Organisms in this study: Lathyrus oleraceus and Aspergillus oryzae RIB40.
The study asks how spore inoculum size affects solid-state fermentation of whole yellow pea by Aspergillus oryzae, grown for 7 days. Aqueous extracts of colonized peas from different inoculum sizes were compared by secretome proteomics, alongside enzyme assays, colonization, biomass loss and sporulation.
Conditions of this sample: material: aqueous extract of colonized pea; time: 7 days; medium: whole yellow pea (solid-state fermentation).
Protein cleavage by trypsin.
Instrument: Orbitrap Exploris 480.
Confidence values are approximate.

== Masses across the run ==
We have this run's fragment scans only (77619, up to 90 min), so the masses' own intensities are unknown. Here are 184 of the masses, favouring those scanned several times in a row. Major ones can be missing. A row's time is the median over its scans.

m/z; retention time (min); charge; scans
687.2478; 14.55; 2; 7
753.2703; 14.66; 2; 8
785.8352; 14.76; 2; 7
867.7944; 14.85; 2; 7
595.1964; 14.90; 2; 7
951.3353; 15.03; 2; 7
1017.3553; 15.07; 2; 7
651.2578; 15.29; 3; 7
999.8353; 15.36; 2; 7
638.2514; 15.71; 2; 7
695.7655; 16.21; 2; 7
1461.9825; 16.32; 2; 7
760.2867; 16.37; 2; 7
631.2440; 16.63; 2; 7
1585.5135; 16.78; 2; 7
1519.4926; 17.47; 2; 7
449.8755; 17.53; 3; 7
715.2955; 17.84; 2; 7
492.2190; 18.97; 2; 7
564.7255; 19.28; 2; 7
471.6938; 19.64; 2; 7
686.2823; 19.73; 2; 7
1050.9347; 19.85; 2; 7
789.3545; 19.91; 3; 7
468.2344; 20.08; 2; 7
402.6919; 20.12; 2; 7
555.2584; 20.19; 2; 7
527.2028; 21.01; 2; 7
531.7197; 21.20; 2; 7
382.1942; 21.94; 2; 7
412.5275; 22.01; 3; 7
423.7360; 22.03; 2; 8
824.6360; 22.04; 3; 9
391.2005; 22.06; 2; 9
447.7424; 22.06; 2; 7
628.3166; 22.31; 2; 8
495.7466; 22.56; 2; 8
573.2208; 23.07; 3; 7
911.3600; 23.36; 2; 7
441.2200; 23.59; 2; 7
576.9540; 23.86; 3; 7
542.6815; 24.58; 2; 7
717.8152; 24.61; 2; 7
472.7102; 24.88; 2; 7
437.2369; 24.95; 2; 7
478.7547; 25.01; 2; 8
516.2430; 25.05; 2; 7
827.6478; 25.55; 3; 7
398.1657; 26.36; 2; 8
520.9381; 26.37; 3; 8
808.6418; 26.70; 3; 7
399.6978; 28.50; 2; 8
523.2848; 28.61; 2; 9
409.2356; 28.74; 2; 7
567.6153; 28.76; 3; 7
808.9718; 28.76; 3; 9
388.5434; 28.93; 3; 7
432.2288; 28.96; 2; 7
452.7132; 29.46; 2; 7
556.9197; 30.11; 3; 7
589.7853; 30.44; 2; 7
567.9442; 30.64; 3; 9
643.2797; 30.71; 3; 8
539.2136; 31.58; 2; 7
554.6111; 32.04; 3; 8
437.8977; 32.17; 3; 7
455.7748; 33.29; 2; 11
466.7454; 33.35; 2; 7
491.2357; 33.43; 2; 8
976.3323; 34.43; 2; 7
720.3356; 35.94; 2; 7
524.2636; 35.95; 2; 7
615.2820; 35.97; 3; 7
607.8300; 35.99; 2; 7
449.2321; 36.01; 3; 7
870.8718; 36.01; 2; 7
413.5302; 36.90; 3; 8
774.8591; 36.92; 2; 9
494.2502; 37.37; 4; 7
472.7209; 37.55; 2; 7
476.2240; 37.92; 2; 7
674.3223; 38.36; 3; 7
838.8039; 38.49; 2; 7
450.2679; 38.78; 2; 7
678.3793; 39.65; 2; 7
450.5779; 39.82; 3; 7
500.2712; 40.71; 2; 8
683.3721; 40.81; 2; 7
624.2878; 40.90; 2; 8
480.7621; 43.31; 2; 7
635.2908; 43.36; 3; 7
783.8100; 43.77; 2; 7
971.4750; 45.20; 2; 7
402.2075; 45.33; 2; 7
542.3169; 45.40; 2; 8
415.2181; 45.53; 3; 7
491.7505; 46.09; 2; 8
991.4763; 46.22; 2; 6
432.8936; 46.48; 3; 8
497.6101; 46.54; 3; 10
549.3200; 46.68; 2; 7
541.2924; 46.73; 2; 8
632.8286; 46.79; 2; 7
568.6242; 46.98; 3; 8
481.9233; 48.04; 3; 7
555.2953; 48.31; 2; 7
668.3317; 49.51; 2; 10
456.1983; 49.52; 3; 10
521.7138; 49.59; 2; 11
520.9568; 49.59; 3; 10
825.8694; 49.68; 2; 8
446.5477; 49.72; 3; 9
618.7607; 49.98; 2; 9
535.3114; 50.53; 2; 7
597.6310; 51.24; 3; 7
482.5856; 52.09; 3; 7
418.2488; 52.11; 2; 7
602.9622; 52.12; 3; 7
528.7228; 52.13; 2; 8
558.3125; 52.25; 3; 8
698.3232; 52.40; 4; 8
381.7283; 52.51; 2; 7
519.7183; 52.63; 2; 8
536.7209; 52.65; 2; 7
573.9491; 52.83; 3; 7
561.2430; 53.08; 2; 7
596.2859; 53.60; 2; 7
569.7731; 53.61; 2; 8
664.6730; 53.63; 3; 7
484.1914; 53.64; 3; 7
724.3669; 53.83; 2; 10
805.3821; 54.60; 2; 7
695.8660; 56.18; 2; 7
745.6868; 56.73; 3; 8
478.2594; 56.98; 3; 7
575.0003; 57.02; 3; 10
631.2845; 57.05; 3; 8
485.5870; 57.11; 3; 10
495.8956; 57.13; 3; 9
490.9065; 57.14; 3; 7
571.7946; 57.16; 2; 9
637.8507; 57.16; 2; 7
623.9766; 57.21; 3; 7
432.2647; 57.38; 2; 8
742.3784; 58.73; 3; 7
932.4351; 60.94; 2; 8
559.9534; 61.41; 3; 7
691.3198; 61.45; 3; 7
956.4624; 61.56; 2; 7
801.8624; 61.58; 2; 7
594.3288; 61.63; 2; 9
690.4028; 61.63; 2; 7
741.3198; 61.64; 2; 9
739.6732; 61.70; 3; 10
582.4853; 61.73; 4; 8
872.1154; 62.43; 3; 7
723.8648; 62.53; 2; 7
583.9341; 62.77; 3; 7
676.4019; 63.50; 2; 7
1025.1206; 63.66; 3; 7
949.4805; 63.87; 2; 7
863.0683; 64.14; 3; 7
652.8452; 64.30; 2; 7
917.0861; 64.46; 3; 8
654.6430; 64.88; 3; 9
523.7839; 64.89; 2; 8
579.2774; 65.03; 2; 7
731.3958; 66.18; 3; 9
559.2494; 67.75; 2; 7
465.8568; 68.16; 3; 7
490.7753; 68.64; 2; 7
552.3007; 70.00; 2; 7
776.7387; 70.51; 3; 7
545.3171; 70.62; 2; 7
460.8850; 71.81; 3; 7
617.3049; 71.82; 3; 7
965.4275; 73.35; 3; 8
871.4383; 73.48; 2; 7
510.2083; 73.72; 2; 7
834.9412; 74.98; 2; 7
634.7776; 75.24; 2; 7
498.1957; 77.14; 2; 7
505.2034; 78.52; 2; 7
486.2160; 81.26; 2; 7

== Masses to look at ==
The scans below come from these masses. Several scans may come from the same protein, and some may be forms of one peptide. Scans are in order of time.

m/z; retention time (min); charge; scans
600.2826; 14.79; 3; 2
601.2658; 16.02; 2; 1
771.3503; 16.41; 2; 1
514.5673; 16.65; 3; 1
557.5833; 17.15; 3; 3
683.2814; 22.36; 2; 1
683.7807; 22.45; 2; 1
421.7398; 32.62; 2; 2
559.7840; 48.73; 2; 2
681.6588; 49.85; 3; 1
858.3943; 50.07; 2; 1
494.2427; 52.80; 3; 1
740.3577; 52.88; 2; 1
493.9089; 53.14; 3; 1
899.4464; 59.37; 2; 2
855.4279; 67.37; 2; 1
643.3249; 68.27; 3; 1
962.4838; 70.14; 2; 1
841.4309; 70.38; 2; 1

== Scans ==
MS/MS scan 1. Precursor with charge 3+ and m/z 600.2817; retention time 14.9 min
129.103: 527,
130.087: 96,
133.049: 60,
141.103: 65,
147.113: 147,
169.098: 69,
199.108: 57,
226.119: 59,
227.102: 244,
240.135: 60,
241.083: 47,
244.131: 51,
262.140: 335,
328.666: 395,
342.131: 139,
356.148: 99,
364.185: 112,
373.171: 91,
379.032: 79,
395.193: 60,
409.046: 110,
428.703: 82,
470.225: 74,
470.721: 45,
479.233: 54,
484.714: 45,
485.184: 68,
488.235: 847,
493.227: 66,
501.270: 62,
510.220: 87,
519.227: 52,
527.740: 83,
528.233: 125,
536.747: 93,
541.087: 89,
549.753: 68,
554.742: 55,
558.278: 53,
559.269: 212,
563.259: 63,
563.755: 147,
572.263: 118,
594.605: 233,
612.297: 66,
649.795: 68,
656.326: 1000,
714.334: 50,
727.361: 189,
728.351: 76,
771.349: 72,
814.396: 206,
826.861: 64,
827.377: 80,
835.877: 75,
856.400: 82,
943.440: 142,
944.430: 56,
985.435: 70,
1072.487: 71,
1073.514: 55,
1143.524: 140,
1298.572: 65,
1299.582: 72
Assignments: {"y1": 147.113, "y2": 262.140, "y4": 488.235, "y5": 559.269, "y6": 656.326, "y6++": 328.666, "y8": 814.396, "y9": 943.440, "y12": 1298.572, "y12++": 649.795, "y14++": 771.349, "y15++": 835.877, "b3": 373.171, "b4": 501.270, "b6": 727.361, "b6++": 364.185, "b7": 856.400, "b7++": 428.703, "b8": 985.435, "b8++": 493.227, "b9": 1072.487, "b9++": 536.747, "b10": 1143.524, "b10++": 572.263, "b15++": 826.861, "y1-H2O": 129.103, "y1-NH3": 130.087, "y2-H2O": 244.131, "y4-H2O": 470.225, "b2-H2O": 240.135, "b3-NH3": 356.148, "b8-NH3++": 484.714, "b9-H2O++": 527.740, "b9-NH3++": 528.233, "b10-H2O++": 563.259, "b10-NH3++": 563.755, "p-NH3+++": 594.605, "int AP-CO": 141.103, "int AP": 169.098, "int PE-CO": 199.108, "int PE": 227.102, "int PED": 342.131, "int PAPE": 395.193, "int PEEE": 485.184, "int PAPED": 510.220, "y12 M+1": 1299.582}
Interpretation: KEDKPEEESAPAPEDK
Conf.: firm
Could also be: nothing close

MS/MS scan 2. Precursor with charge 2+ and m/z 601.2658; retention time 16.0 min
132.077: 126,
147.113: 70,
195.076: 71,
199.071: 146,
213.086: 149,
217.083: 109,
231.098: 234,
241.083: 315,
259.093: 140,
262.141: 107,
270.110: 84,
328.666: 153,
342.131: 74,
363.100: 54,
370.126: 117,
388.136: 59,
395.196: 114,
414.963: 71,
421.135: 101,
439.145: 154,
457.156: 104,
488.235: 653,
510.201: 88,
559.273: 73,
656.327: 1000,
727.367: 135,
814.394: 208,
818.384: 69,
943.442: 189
Against scan 1, this peptide measures about 597.31 Da lighter. Shared peaks include that scan's y1, y2, y4, y5, y6, y6++, y8 and y9. Moved by the same mass: scan 1's b7 to 259.093 (b2 here), b8 to 388.136 (b3 here).
Assignments: {"y1": 147.113, "y2": 262.141, "y4": 488.235, "y5": 559.273, "y6": 656.327, "y6++": 328.666, "y7": 727.367, "y8": 814.394, "y9": 943.442, "b2": 259.093, "b3": 388.136, "b2-H2O": 241.083, "b3-H2O": 370.126, "b4-H2O": 457.156, "a2": 231.098, "int ES-H2O": 199.071, "int ES": 217.083, "int PED": 342.131, "int PAPE": 395.196}
Interpretation: EEESAPAPEDK
Conf.: firm
Could also be: nothing close

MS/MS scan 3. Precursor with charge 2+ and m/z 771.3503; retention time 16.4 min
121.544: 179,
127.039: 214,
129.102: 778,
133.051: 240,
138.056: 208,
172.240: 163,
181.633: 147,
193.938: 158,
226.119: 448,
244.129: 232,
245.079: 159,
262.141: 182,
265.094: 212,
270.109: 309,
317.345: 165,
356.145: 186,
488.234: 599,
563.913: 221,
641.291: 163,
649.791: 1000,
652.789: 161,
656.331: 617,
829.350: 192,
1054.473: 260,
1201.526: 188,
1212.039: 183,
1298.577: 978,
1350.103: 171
Against scan 1, this peptide measures about 257.14 Da lighter. Recurring here: scan 1's y2, y4, y6, y12 and y12++. Moved by the same mass: scan 1's b4 to 244.129 (b2 here).
Assignments: {"y2": 262.141, "y4": 488.234, "y6": 656.331, "y11": 1201.526, "y12": 1298.577, "y12++": 649.791, "b2": 244.129, "b10": 1054.473, "y1-H2O": 129.102, "b2-H2O": 226.119, "int ED": 245.079, "int PEE": 356.145}
Interpretation: DKPEEESAPAPEDK
Conf.: good
Could also be: nothing close

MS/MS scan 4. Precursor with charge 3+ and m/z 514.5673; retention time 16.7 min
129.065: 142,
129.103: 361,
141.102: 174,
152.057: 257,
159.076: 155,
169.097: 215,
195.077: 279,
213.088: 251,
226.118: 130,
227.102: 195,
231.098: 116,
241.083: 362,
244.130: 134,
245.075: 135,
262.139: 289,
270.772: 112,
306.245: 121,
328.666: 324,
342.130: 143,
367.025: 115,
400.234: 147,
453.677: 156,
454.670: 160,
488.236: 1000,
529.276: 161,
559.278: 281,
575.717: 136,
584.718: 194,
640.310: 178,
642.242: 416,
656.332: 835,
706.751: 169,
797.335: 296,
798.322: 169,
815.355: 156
The same neutral mass as scan 3, in a different charge state and at about the same time. Recurring here: scan 3's b2, y2, y4 and y6.
Assignments: {"y2": 262.139, "y4": 488.236, "y5": 559.278, "y6": 656.332, "y6++": 328.666, "b2": 244.130, "b7": 815.355, "y1-H2O": 129.103, "b2-H2O": 226.118, "b2-NH3": 227.102, "b7-H2O": 797.335, "b7-NH3": 798.322, "int AP-CO": 141.102, "int SA": 159.076, "int AP": 169.097, "int PED": 342.130}
Interpretation: DKPEEESAPAPEDK
Conf.: good
Could also be: nothing close

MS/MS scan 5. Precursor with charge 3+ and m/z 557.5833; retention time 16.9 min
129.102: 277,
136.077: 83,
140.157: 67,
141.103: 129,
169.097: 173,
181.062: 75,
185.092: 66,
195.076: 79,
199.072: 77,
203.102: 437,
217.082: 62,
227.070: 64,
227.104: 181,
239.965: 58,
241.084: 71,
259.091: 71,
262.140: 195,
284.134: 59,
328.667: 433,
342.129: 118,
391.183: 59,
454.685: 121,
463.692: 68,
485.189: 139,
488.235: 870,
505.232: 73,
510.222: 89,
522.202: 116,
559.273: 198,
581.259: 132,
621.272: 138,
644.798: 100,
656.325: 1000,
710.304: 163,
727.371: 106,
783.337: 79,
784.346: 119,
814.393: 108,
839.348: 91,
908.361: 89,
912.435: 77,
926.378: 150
Against scan 1, this peptide measures about 128.10 Da lighter. The peaks in common include that scan's y2, y4, y5, y6, y6++ and y8.
Assignments: {"y2": 262.140, "y3": 391.183, "y4": 488.235, "y5": 559.273, "y6": 656.325, "y6++": 328.667, "y8": 814.393, "y1-H2O": 129.102, "b4-NH3++": 227.104, "b5-H2O": 581.259, "b6-H2O": 710.304, "b7-H2O": 839.348, "b8-H2O": 926.378, "b8-H2O++": 463.692, "a2": 217.082, "int AP-CO": 141.103, "int AP": 169.097, "int EE-H2O": 241.084, "int EE": 259.091, "int PED": 342.129, "int PEEE": 485.189, "int PAPED": 510.222}
Interpretation: EDKPEEESAPAPEDK
Conf.: firm
Could also be: nothing close

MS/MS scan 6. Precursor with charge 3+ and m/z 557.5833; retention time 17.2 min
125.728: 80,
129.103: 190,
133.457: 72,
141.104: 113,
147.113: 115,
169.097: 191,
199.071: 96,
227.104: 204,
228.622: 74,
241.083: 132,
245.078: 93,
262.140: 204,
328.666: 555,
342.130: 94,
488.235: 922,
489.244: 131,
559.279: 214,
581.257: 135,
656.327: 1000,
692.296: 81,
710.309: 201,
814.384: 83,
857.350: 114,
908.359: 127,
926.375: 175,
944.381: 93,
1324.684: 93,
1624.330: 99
The same precursor as scan 5 and at about the same time. The peaks in common include that scan's y2, y4, y5, y6, y6++ and y8.
Assignments: {"y1": 147.113, "y2": 262.140, "y4": 488.235, "y5": 559.279, "y6": 656.327, "y6++": 328.666, "y8": 814.384, "b2": 245.078, "b7": 857.350, "b8": 944.381, "y1-H2O": 129.103, "b4-NH3++": 227.104, "b5-H2O": 581.257, "b6-H2O": 710.309, "b8-H2O": 926.375, "int AP-CO": 141.104, "int AP": 169.097, "int PED": 342.130}
Interpretation: EDKPEEESAPAPEDK
Conf.: firm
Could also be: nothing close

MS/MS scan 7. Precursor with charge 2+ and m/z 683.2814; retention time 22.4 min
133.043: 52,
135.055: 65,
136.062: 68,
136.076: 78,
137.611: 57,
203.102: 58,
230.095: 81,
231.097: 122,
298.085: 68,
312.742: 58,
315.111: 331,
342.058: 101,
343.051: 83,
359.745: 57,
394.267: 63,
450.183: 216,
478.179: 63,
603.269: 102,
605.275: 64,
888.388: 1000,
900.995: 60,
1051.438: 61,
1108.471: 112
Assignments: {"y6": 605.275, "y9": 888.388, "y10": 1051.438, "y11": 1108.471, "y12++": 603.269, "b3": 315.111, "b4": 478.179, "a1": 133.043, "a2": 230.095, "a4": 450.183, "immonium Y": 136.076}
Interpretation: C[+57.0215]PGYPADSC[+57.0215]GGPK
Conf.: good
Could also be: nothing close

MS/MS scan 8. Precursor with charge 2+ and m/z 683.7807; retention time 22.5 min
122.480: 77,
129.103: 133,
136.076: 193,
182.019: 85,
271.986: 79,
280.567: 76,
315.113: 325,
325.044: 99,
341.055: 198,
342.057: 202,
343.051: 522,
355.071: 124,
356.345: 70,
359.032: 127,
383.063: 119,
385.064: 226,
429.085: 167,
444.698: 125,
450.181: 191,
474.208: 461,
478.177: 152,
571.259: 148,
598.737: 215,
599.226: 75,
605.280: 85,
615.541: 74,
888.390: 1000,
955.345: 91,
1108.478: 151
Assignments: {"y9": 888.390, "y9++": 444.698, "y11": 1108.478, "b3": 315.113, "b4": 478.177, "y1-H2O": 129.103, "a4": 450.181, "immonium Y": 136.076}
Interpretation: C[+57.0215]PGYPADSC[+57.0215]GGPK via the M+1 peak
Conf.: good
Could also be: nothing close

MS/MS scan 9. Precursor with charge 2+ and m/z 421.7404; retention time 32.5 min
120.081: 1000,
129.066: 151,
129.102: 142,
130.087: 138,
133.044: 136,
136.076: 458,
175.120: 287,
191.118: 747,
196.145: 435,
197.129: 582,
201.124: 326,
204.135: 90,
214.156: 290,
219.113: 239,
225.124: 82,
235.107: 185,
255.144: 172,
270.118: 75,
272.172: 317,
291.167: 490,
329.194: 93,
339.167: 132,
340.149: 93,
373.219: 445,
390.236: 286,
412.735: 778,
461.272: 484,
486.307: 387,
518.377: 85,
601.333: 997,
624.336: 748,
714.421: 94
Assignments: {"y1": 175.120, "y2": 272.172, "y3": 373.219, "y4": 486.307, "y5": 601.333, "y6": 714.421, "y2-NH3": 255.144, "b2-NH3": 225.124, "b3-H2O": 339.167, "b3-NH3": 340.149, "a2": 214.156, "p-H2O++": 412.735}
Interpretation: QIDITPR
Conf.: firm
Could also be: nothing close

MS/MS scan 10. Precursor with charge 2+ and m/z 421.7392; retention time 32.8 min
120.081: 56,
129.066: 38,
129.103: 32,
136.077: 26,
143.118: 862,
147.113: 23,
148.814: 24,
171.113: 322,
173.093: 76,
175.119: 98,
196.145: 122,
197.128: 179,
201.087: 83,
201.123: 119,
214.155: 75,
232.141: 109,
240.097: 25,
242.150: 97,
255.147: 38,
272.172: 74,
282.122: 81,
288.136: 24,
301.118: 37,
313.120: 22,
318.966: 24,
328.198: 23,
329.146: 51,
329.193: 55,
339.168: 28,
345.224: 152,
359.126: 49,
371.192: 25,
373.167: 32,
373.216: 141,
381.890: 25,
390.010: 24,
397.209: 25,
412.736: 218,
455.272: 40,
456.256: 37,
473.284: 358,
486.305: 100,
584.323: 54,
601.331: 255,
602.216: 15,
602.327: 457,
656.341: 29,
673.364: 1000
Same precursor as scan 9 and at about the same time. Shared peaks include scan 9's y1, y2, y3, y4 and y5.
Assignments: {"y1": 175.119, "y2": 272.172, "y3": 373.216, "y4": 486.305, "y5": 601.331, "b2": 242.150, "y2-NH3": 255.147, "b3-H2O": 339.168, "a2": 214.155, "p-H2O++": 412.736}
Interpretation: QIDITPR
Conf.: firm
Could also be: nothing close

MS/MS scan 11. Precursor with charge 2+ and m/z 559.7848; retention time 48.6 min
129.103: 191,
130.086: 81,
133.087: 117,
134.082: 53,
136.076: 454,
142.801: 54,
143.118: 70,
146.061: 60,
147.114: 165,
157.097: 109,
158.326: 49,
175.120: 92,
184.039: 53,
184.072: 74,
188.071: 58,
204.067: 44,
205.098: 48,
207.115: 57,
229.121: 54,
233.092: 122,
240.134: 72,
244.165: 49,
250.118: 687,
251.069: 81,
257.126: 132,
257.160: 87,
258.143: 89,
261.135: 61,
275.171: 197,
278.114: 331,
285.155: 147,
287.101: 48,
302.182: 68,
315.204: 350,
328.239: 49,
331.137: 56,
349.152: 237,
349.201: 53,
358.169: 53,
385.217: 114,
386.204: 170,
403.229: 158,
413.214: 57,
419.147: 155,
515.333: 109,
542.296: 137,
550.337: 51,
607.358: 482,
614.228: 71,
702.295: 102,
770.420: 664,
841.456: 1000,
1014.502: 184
Assignments: {"y1": 175.120, "y4": 550.337, "y5": 607.358, "y6": 770.420, "y7": 841.456, "b2": 278.114, "b3": 349.152, "b3-H2O": 331.137, "a2": 250.118, "int GV-CO": 129.103, "int GV": 157.097, "immonium Y": 136.076}
Interpretation: NYAYGVLYR
Conf.: firm
Could also be: nothing close

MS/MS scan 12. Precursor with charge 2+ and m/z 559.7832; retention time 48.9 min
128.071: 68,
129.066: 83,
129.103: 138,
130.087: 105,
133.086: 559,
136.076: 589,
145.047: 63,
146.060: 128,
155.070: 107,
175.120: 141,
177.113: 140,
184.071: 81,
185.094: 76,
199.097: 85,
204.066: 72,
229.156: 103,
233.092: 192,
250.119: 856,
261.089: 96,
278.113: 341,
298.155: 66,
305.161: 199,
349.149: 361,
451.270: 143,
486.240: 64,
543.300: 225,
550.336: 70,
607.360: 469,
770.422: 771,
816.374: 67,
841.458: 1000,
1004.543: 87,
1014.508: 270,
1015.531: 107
The same precursor as scan 11 and at about the same time. Recurring here: scan 11's b2, b3, y1, y4, y5, y6 and y7.
Assignments: {"y1": 175.120, "y3": 451.270, "y4": 550.336, "y5": 607.360, "y6": 770.422, "y7": 841.458, "b2": 278.113, "b3": 349.149, "b2-NH3": 261.089, "a2": 250.119, "immonium Y": 136.076}
Interpretation: NYAYGVLYR
Conf.: firm
Could also be: nothing close

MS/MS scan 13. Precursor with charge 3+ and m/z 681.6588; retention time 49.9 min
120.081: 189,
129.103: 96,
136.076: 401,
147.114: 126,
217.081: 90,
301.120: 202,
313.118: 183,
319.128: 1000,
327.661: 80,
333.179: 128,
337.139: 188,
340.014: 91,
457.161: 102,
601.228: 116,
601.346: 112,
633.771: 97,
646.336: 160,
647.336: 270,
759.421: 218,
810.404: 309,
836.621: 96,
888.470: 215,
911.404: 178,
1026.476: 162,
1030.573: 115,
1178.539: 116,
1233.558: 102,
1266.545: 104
Assignments: {"y1": 147.114, "y3": 333.179, "y6": 647.336, "y7": 810.404, "y9": 1026.476, "b6": 646.336, "b7": 759.421, "b8": 888.470, "b11": 1233.558, "y1-H2O": 129.103, "y11-H2O": 1266.545, "y11-H2O++": 633.771, "immonium F": 120.081, "immonium Y": 136.076}
Interpretation: GIRN[+0.9840]GFLEESEYSQVADK
Conf.: good
Could also be: nothing close

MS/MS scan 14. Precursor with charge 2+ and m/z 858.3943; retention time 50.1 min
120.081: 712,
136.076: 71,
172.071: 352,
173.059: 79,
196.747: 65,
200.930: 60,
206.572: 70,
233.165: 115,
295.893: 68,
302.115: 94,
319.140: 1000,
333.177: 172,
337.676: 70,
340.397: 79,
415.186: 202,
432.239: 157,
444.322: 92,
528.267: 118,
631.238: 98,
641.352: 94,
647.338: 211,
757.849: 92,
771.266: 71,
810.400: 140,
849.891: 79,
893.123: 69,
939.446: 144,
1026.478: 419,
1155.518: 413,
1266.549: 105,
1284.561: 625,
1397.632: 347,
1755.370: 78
Relative to scan 13, this peptide measures about 327.18 Da lighter. Recurring here: that scan's y3, y6, y7 and y9.
Assignments: {"y3": 333.177, "y4": 432.239, "y6": 647.338, "y7": 810.400, "y8": 939.446, "y9": 1026.478, "y10": 1155.518, "y12": 1397.632, "b2": 172.071, "b3": 319.140, "b11": 1284.561, "b3-NH3": 302.115, "b11-H2O": 1266.549, "p-NH3++": 849.891, "immonium F": 120.081, "immonium Y": 136.076}
Interpretation: NGFLEESEYSQVADK
Conf.: firm
Could also be: nothing close

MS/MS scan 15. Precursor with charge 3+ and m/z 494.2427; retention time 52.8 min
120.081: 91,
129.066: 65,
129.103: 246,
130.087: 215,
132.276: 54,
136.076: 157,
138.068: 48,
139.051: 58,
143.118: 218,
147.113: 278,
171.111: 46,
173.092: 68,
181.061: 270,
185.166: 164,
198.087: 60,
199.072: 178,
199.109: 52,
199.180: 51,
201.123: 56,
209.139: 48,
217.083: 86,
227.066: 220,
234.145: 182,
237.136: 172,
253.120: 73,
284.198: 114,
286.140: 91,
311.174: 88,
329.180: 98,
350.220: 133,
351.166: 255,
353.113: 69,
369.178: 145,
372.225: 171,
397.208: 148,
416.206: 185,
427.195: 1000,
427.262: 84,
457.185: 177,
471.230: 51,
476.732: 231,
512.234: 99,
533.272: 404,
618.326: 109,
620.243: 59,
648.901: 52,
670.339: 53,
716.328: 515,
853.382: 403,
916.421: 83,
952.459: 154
Assignments: {"y1": 147.113, "y2": 234.145, "y3": 397.208, "y3++": 199.109, "y4": 512.234, "y6": 716.328, "y7": 853.382, "y7++": 427.195, "y8": 952.459, "y8++": 476.732, "y9++": 533.272, "y11++": 618.326, "y1-H2O": 129.103, "y1-NH3": 130.087, "b2-H2O": 227.066, "a2": 217.083, "int GL-CO": 143.118, "int GL": 171.111, "int VH-CO": 209.139, "int VH": 237.136, "int GLL": 284.198, "int DGL": 286.140, "int LVH": 350.220, "int HGFD": 457.185, "immonium F": 120.081, "immonium Y": 136.076}
Interpretation: EDGLLVHGFDYSK via the M+1 peak
Conf.: firm
Could also be: nothing close

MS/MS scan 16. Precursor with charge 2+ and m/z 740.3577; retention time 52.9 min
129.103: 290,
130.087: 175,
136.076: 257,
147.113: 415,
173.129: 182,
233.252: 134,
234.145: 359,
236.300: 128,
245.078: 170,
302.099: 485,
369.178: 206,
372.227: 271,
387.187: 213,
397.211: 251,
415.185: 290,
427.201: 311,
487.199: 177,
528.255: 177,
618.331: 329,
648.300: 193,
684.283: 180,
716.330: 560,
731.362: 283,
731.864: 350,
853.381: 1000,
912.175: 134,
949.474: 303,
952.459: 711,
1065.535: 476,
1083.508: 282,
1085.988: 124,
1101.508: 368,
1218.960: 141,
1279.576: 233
Assignments: {"y1": 147.113, "y2": 234.145, "y3": 397.211, "y6": 716.330, "y7": 853.381, "y7++": 427.201, "y8": 952.459, "y9": 1065.535, "y11++": 618.331, "b2": 245.078, "b3": 302.099, "b4": 415.185, "b10": 1083.508, "y1-H2O": 129.103, "y1-NH3": 130.087, "a4": 387.187, "p-H2O++": 731.362, "immonium Y": 136.076, "p-H2O++ M+1": 731.864}
Interpretation: EDGLLVHGFDYSK
Conf.: firm
Could also be: nothing close

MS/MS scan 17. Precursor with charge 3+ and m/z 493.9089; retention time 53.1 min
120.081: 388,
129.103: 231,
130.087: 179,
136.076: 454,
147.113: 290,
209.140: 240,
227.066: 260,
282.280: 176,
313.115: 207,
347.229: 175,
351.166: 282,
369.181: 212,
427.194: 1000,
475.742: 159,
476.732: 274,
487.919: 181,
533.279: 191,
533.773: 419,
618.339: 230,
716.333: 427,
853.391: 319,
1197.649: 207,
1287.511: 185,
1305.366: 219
Same neutral mass as scan 16, at another charge and at about the same time. Shared peaks include scan 16's y1, y6, y7, y7++ and y11++.
Assignments: {"y1": 147.113, "y6": 716.333, "y7": 853.391, "y7++": 427.194, "y8++": 476.732, "y9++": 533.279, "y11++": 618.339, "y1-H2O": 129.103, "y1-NH3": 130.087, "b2-H2O": 227.066, "b9-H2O++": 475.742, "immonium F": 120.081, "immonium Y": 136.076}
Interpretation: EDGLLVHGFDYSK
Conf.: good
Could also be: nothing close

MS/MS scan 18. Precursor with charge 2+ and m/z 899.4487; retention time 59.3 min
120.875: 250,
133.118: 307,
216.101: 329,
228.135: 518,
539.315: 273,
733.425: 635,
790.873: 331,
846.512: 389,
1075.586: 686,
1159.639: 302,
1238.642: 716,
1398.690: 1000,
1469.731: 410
Assignments: {"y7": 733.425, "y8": 846.512, "y10": 1075.586, "y11": 1238.642, "y12": 1398.690, "y13": 1469.731, "b2": 228.135, "int NT": 216.101}
Interpretation: LNTAC[+57.0215]YNDLGSLTLSR
Conf.: good
Could also be: nothing close

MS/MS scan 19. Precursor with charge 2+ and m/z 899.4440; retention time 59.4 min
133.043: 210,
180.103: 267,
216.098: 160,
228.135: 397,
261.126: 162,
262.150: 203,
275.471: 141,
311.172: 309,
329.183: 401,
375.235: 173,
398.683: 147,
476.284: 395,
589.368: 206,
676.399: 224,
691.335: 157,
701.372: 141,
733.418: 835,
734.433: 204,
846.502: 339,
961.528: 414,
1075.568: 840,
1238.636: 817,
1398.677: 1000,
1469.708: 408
Same precursor as scan 18 and at about the same time. Shared peaks include scan 18's b2, y7, y8, y10, y11, y12 and y13.
Assignments: {"y2": 262.150, "y3": 375.235, "y4": 476.284, "y5": 589.368, "y6": 676.399, "y7": 733.418, "y8": 846.502, "y9": 961.528, "y10": 1075.568, "y11": 1238.636, "y12": 1398.677, "y13": 1469.708, "b2": 228.135, "b3": 329.183, "y12-NH3++": 691.335, "b3-H2O": 311.172, "int NT": 216.098, "immonium C(cam)": 133.043}
Interpretation: LNTAC[+57.0215]YNDLGSLTLSR
Conf.: firm
Could also be: nothing close

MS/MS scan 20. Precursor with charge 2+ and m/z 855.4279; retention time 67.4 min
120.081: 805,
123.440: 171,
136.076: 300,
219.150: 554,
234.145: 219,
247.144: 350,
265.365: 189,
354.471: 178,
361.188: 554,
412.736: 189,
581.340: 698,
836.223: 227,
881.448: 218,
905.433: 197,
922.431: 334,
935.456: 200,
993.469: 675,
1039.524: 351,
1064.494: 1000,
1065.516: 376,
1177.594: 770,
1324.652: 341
Assignments: {"y8": 922.431, "y9": 993.469, "y10": 1064.494, "y11": 1177.594, "y12": 1324.652, "immonium F": 120.081}
Interpretation: IGTNFLAAW[+31.9898]AATGQEK
Conf.: speculative
Could also be: nothing close

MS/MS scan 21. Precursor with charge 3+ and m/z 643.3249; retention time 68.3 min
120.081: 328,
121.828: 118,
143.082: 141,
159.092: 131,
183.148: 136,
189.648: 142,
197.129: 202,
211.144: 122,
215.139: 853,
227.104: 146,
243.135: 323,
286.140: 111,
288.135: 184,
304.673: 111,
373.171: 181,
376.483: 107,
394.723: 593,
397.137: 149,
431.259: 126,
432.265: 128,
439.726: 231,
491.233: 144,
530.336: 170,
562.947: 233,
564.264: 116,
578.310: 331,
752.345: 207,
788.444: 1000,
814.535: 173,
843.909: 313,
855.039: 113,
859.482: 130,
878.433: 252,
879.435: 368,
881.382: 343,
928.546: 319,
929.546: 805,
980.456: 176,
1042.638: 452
Assignments: {"y4": 578.310, "y6": 788.444, "y6++": 394.723, "y7": 859.482, "y15++": 843.909, "y15+++": 562.947, "b2": 143.082, "b10-H2O": 980.456, "immonium W": 159.092}
Interpretation: AAVWADPETGAAPLVW[+3.9949]NR
Conf.: speculative
Could also be: nothing close

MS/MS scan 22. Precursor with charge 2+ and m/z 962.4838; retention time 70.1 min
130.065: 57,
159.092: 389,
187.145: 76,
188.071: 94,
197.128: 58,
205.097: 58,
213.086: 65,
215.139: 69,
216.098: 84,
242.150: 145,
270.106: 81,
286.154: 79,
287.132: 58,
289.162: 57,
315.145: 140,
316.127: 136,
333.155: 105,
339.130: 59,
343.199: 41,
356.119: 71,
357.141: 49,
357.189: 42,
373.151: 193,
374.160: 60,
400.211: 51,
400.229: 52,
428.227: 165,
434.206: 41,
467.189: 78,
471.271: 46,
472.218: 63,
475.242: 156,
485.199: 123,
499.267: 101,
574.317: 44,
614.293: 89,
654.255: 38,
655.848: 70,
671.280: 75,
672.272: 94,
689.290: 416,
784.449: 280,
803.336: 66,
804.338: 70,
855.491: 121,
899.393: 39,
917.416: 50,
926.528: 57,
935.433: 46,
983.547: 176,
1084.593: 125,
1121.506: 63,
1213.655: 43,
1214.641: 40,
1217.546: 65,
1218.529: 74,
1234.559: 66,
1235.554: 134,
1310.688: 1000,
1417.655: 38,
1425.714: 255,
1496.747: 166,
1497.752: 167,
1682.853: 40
Assignments: {"y2": 289.162, "y3": 475.242, "y4": 574.317, "y6": 784.449, "y7": 855.491, "y8": 926.528, "y9": 983.547, "y10": 1084.593, "y11": 1213.655, "y12": 1310.688, "y12++": 655.848, "y13": 1425.714, "y14": 1496.747, "y15": 1682.853, "b3": 242.150, "b4": 428.227, "b5": 499.267, "b6": 614.293, "a5": 471.271, "int DP": 213.086, "int VW": 286.154, "int WAD": 373.151, "int VWAD": 472.218, "immonium W": 159.092, "y14 M+1": 1497.752}
Interpretation: AAVWADPETGAAPLVWNR
Conf.: firm
Could also be: nothing close

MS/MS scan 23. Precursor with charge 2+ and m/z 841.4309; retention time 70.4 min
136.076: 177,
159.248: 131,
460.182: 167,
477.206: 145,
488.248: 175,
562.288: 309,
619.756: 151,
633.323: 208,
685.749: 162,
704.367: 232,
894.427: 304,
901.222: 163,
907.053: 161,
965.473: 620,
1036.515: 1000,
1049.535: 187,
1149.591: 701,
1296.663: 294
Assignments: {"y5": 562.288, "y6": 633.323, "y7": 704.367, "y8": 894.427, "y9": 965.473, "y10": 1036.515, "y11": 1149.591, "y12": 1296.663, "b10": 1049.535}
Interpretation: IGTNFLAAW[+3.9949]AATGQEK
Conf.: good
Could also be: nothing close

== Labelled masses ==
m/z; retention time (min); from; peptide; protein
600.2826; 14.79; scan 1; KEDKPEEESAPAPEDK; DNA, SC003 (Q2UMC6)
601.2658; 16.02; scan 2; EEESAPAPEDK; DNA, SC003 (Q2UMC6)
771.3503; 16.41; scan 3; DKPEEESAPAPEDK; DNA, SC003 (Q2UMC6)
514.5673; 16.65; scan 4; DKPEEESAPAPEDK; DNA, SC003 (Q2UMC6)
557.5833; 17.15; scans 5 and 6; EDKPEEESAPAPEDK; DNA, SC003 (Q2UMC6)
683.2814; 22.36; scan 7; C[+57.0215]PGYPADSC[+57.0215]GGPK; DNA, SC020 (Q2U4M0)
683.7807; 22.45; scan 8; C[+57.0215]PGYPADSC[+57.0215]GGPK via the M+1 peak; DNA, SC020 (Q2U4M0)
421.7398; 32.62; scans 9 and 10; QIDITPR; DNA, SC001 (Q2UP92)
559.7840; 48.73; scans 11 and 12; NYAYGVLYR; DNA, SC001 (Q2UP92)
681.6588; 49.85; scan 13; GIRN[+0.9840]GFLEESEYSQVADK; DNA, SC001 (Q2UP92)
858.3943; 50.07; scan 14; NGFLEESEYSQVADK; DNA, SC001 (Q2UP92)
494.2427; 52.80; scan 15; EDGLLVHGFDYSK via the M+1 peak; DNA, SC001 (Q2UP92)
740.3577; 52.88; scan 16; EDGLLVHGFDYSK; DNA, SC001 (Q2UP92)
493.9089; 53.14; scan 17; EDGLLVHGFDYSK; DNA, SC001 (Q2UP92)
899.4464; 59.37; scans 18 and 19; LNTAC[+57.0215]YNDLGSLTLSR; DNA, SC020 (Q2U4M0)
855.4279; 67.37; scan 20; IGTNFLAAW[+31.9898]AATGQEK (only a guess); DNA, SC001 (Q2UP92), if the peptide is right
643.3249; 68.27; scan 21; AAVWADPETGAAPLVW[+3.9949]NR (only a guess); DNA, SC001 (Q2UP92), if the peptide is right
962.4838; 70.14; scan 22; AAVWADPETGAAPLVWNR; DNA, SC001 (Q2UP92)
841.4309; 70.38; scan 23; IGTNFLAAW[+3.9949]AATGQEK; DNA, SC001 (Q2UP92)

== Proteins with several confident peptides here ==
- Scans 1, 2, 3, 4, 5 and 6: 4 peptides of DNA, SC003 (AO090003000053, Q2UMC6). These scans cover residues 247-262 of its 273 residues.
- Scans 7, 8, 18 and 19: 2 peptides of DNA, SC020 (AO090020000285, Q2U4M0). These scans cover residues 21-36 and 87-99 of its 257 residues.
- Scans 9, 10, 11, 12, 13, 14, 15, 16, 17, 22 and 23: 7 peptides of DNA, SC001 (AO090001000063, Q2UP92). These scans cover residues 40-48, 96-111, 122-128, 189-219 and 297-314 of its 356 residues. Scans 20 and 21 may belong here too.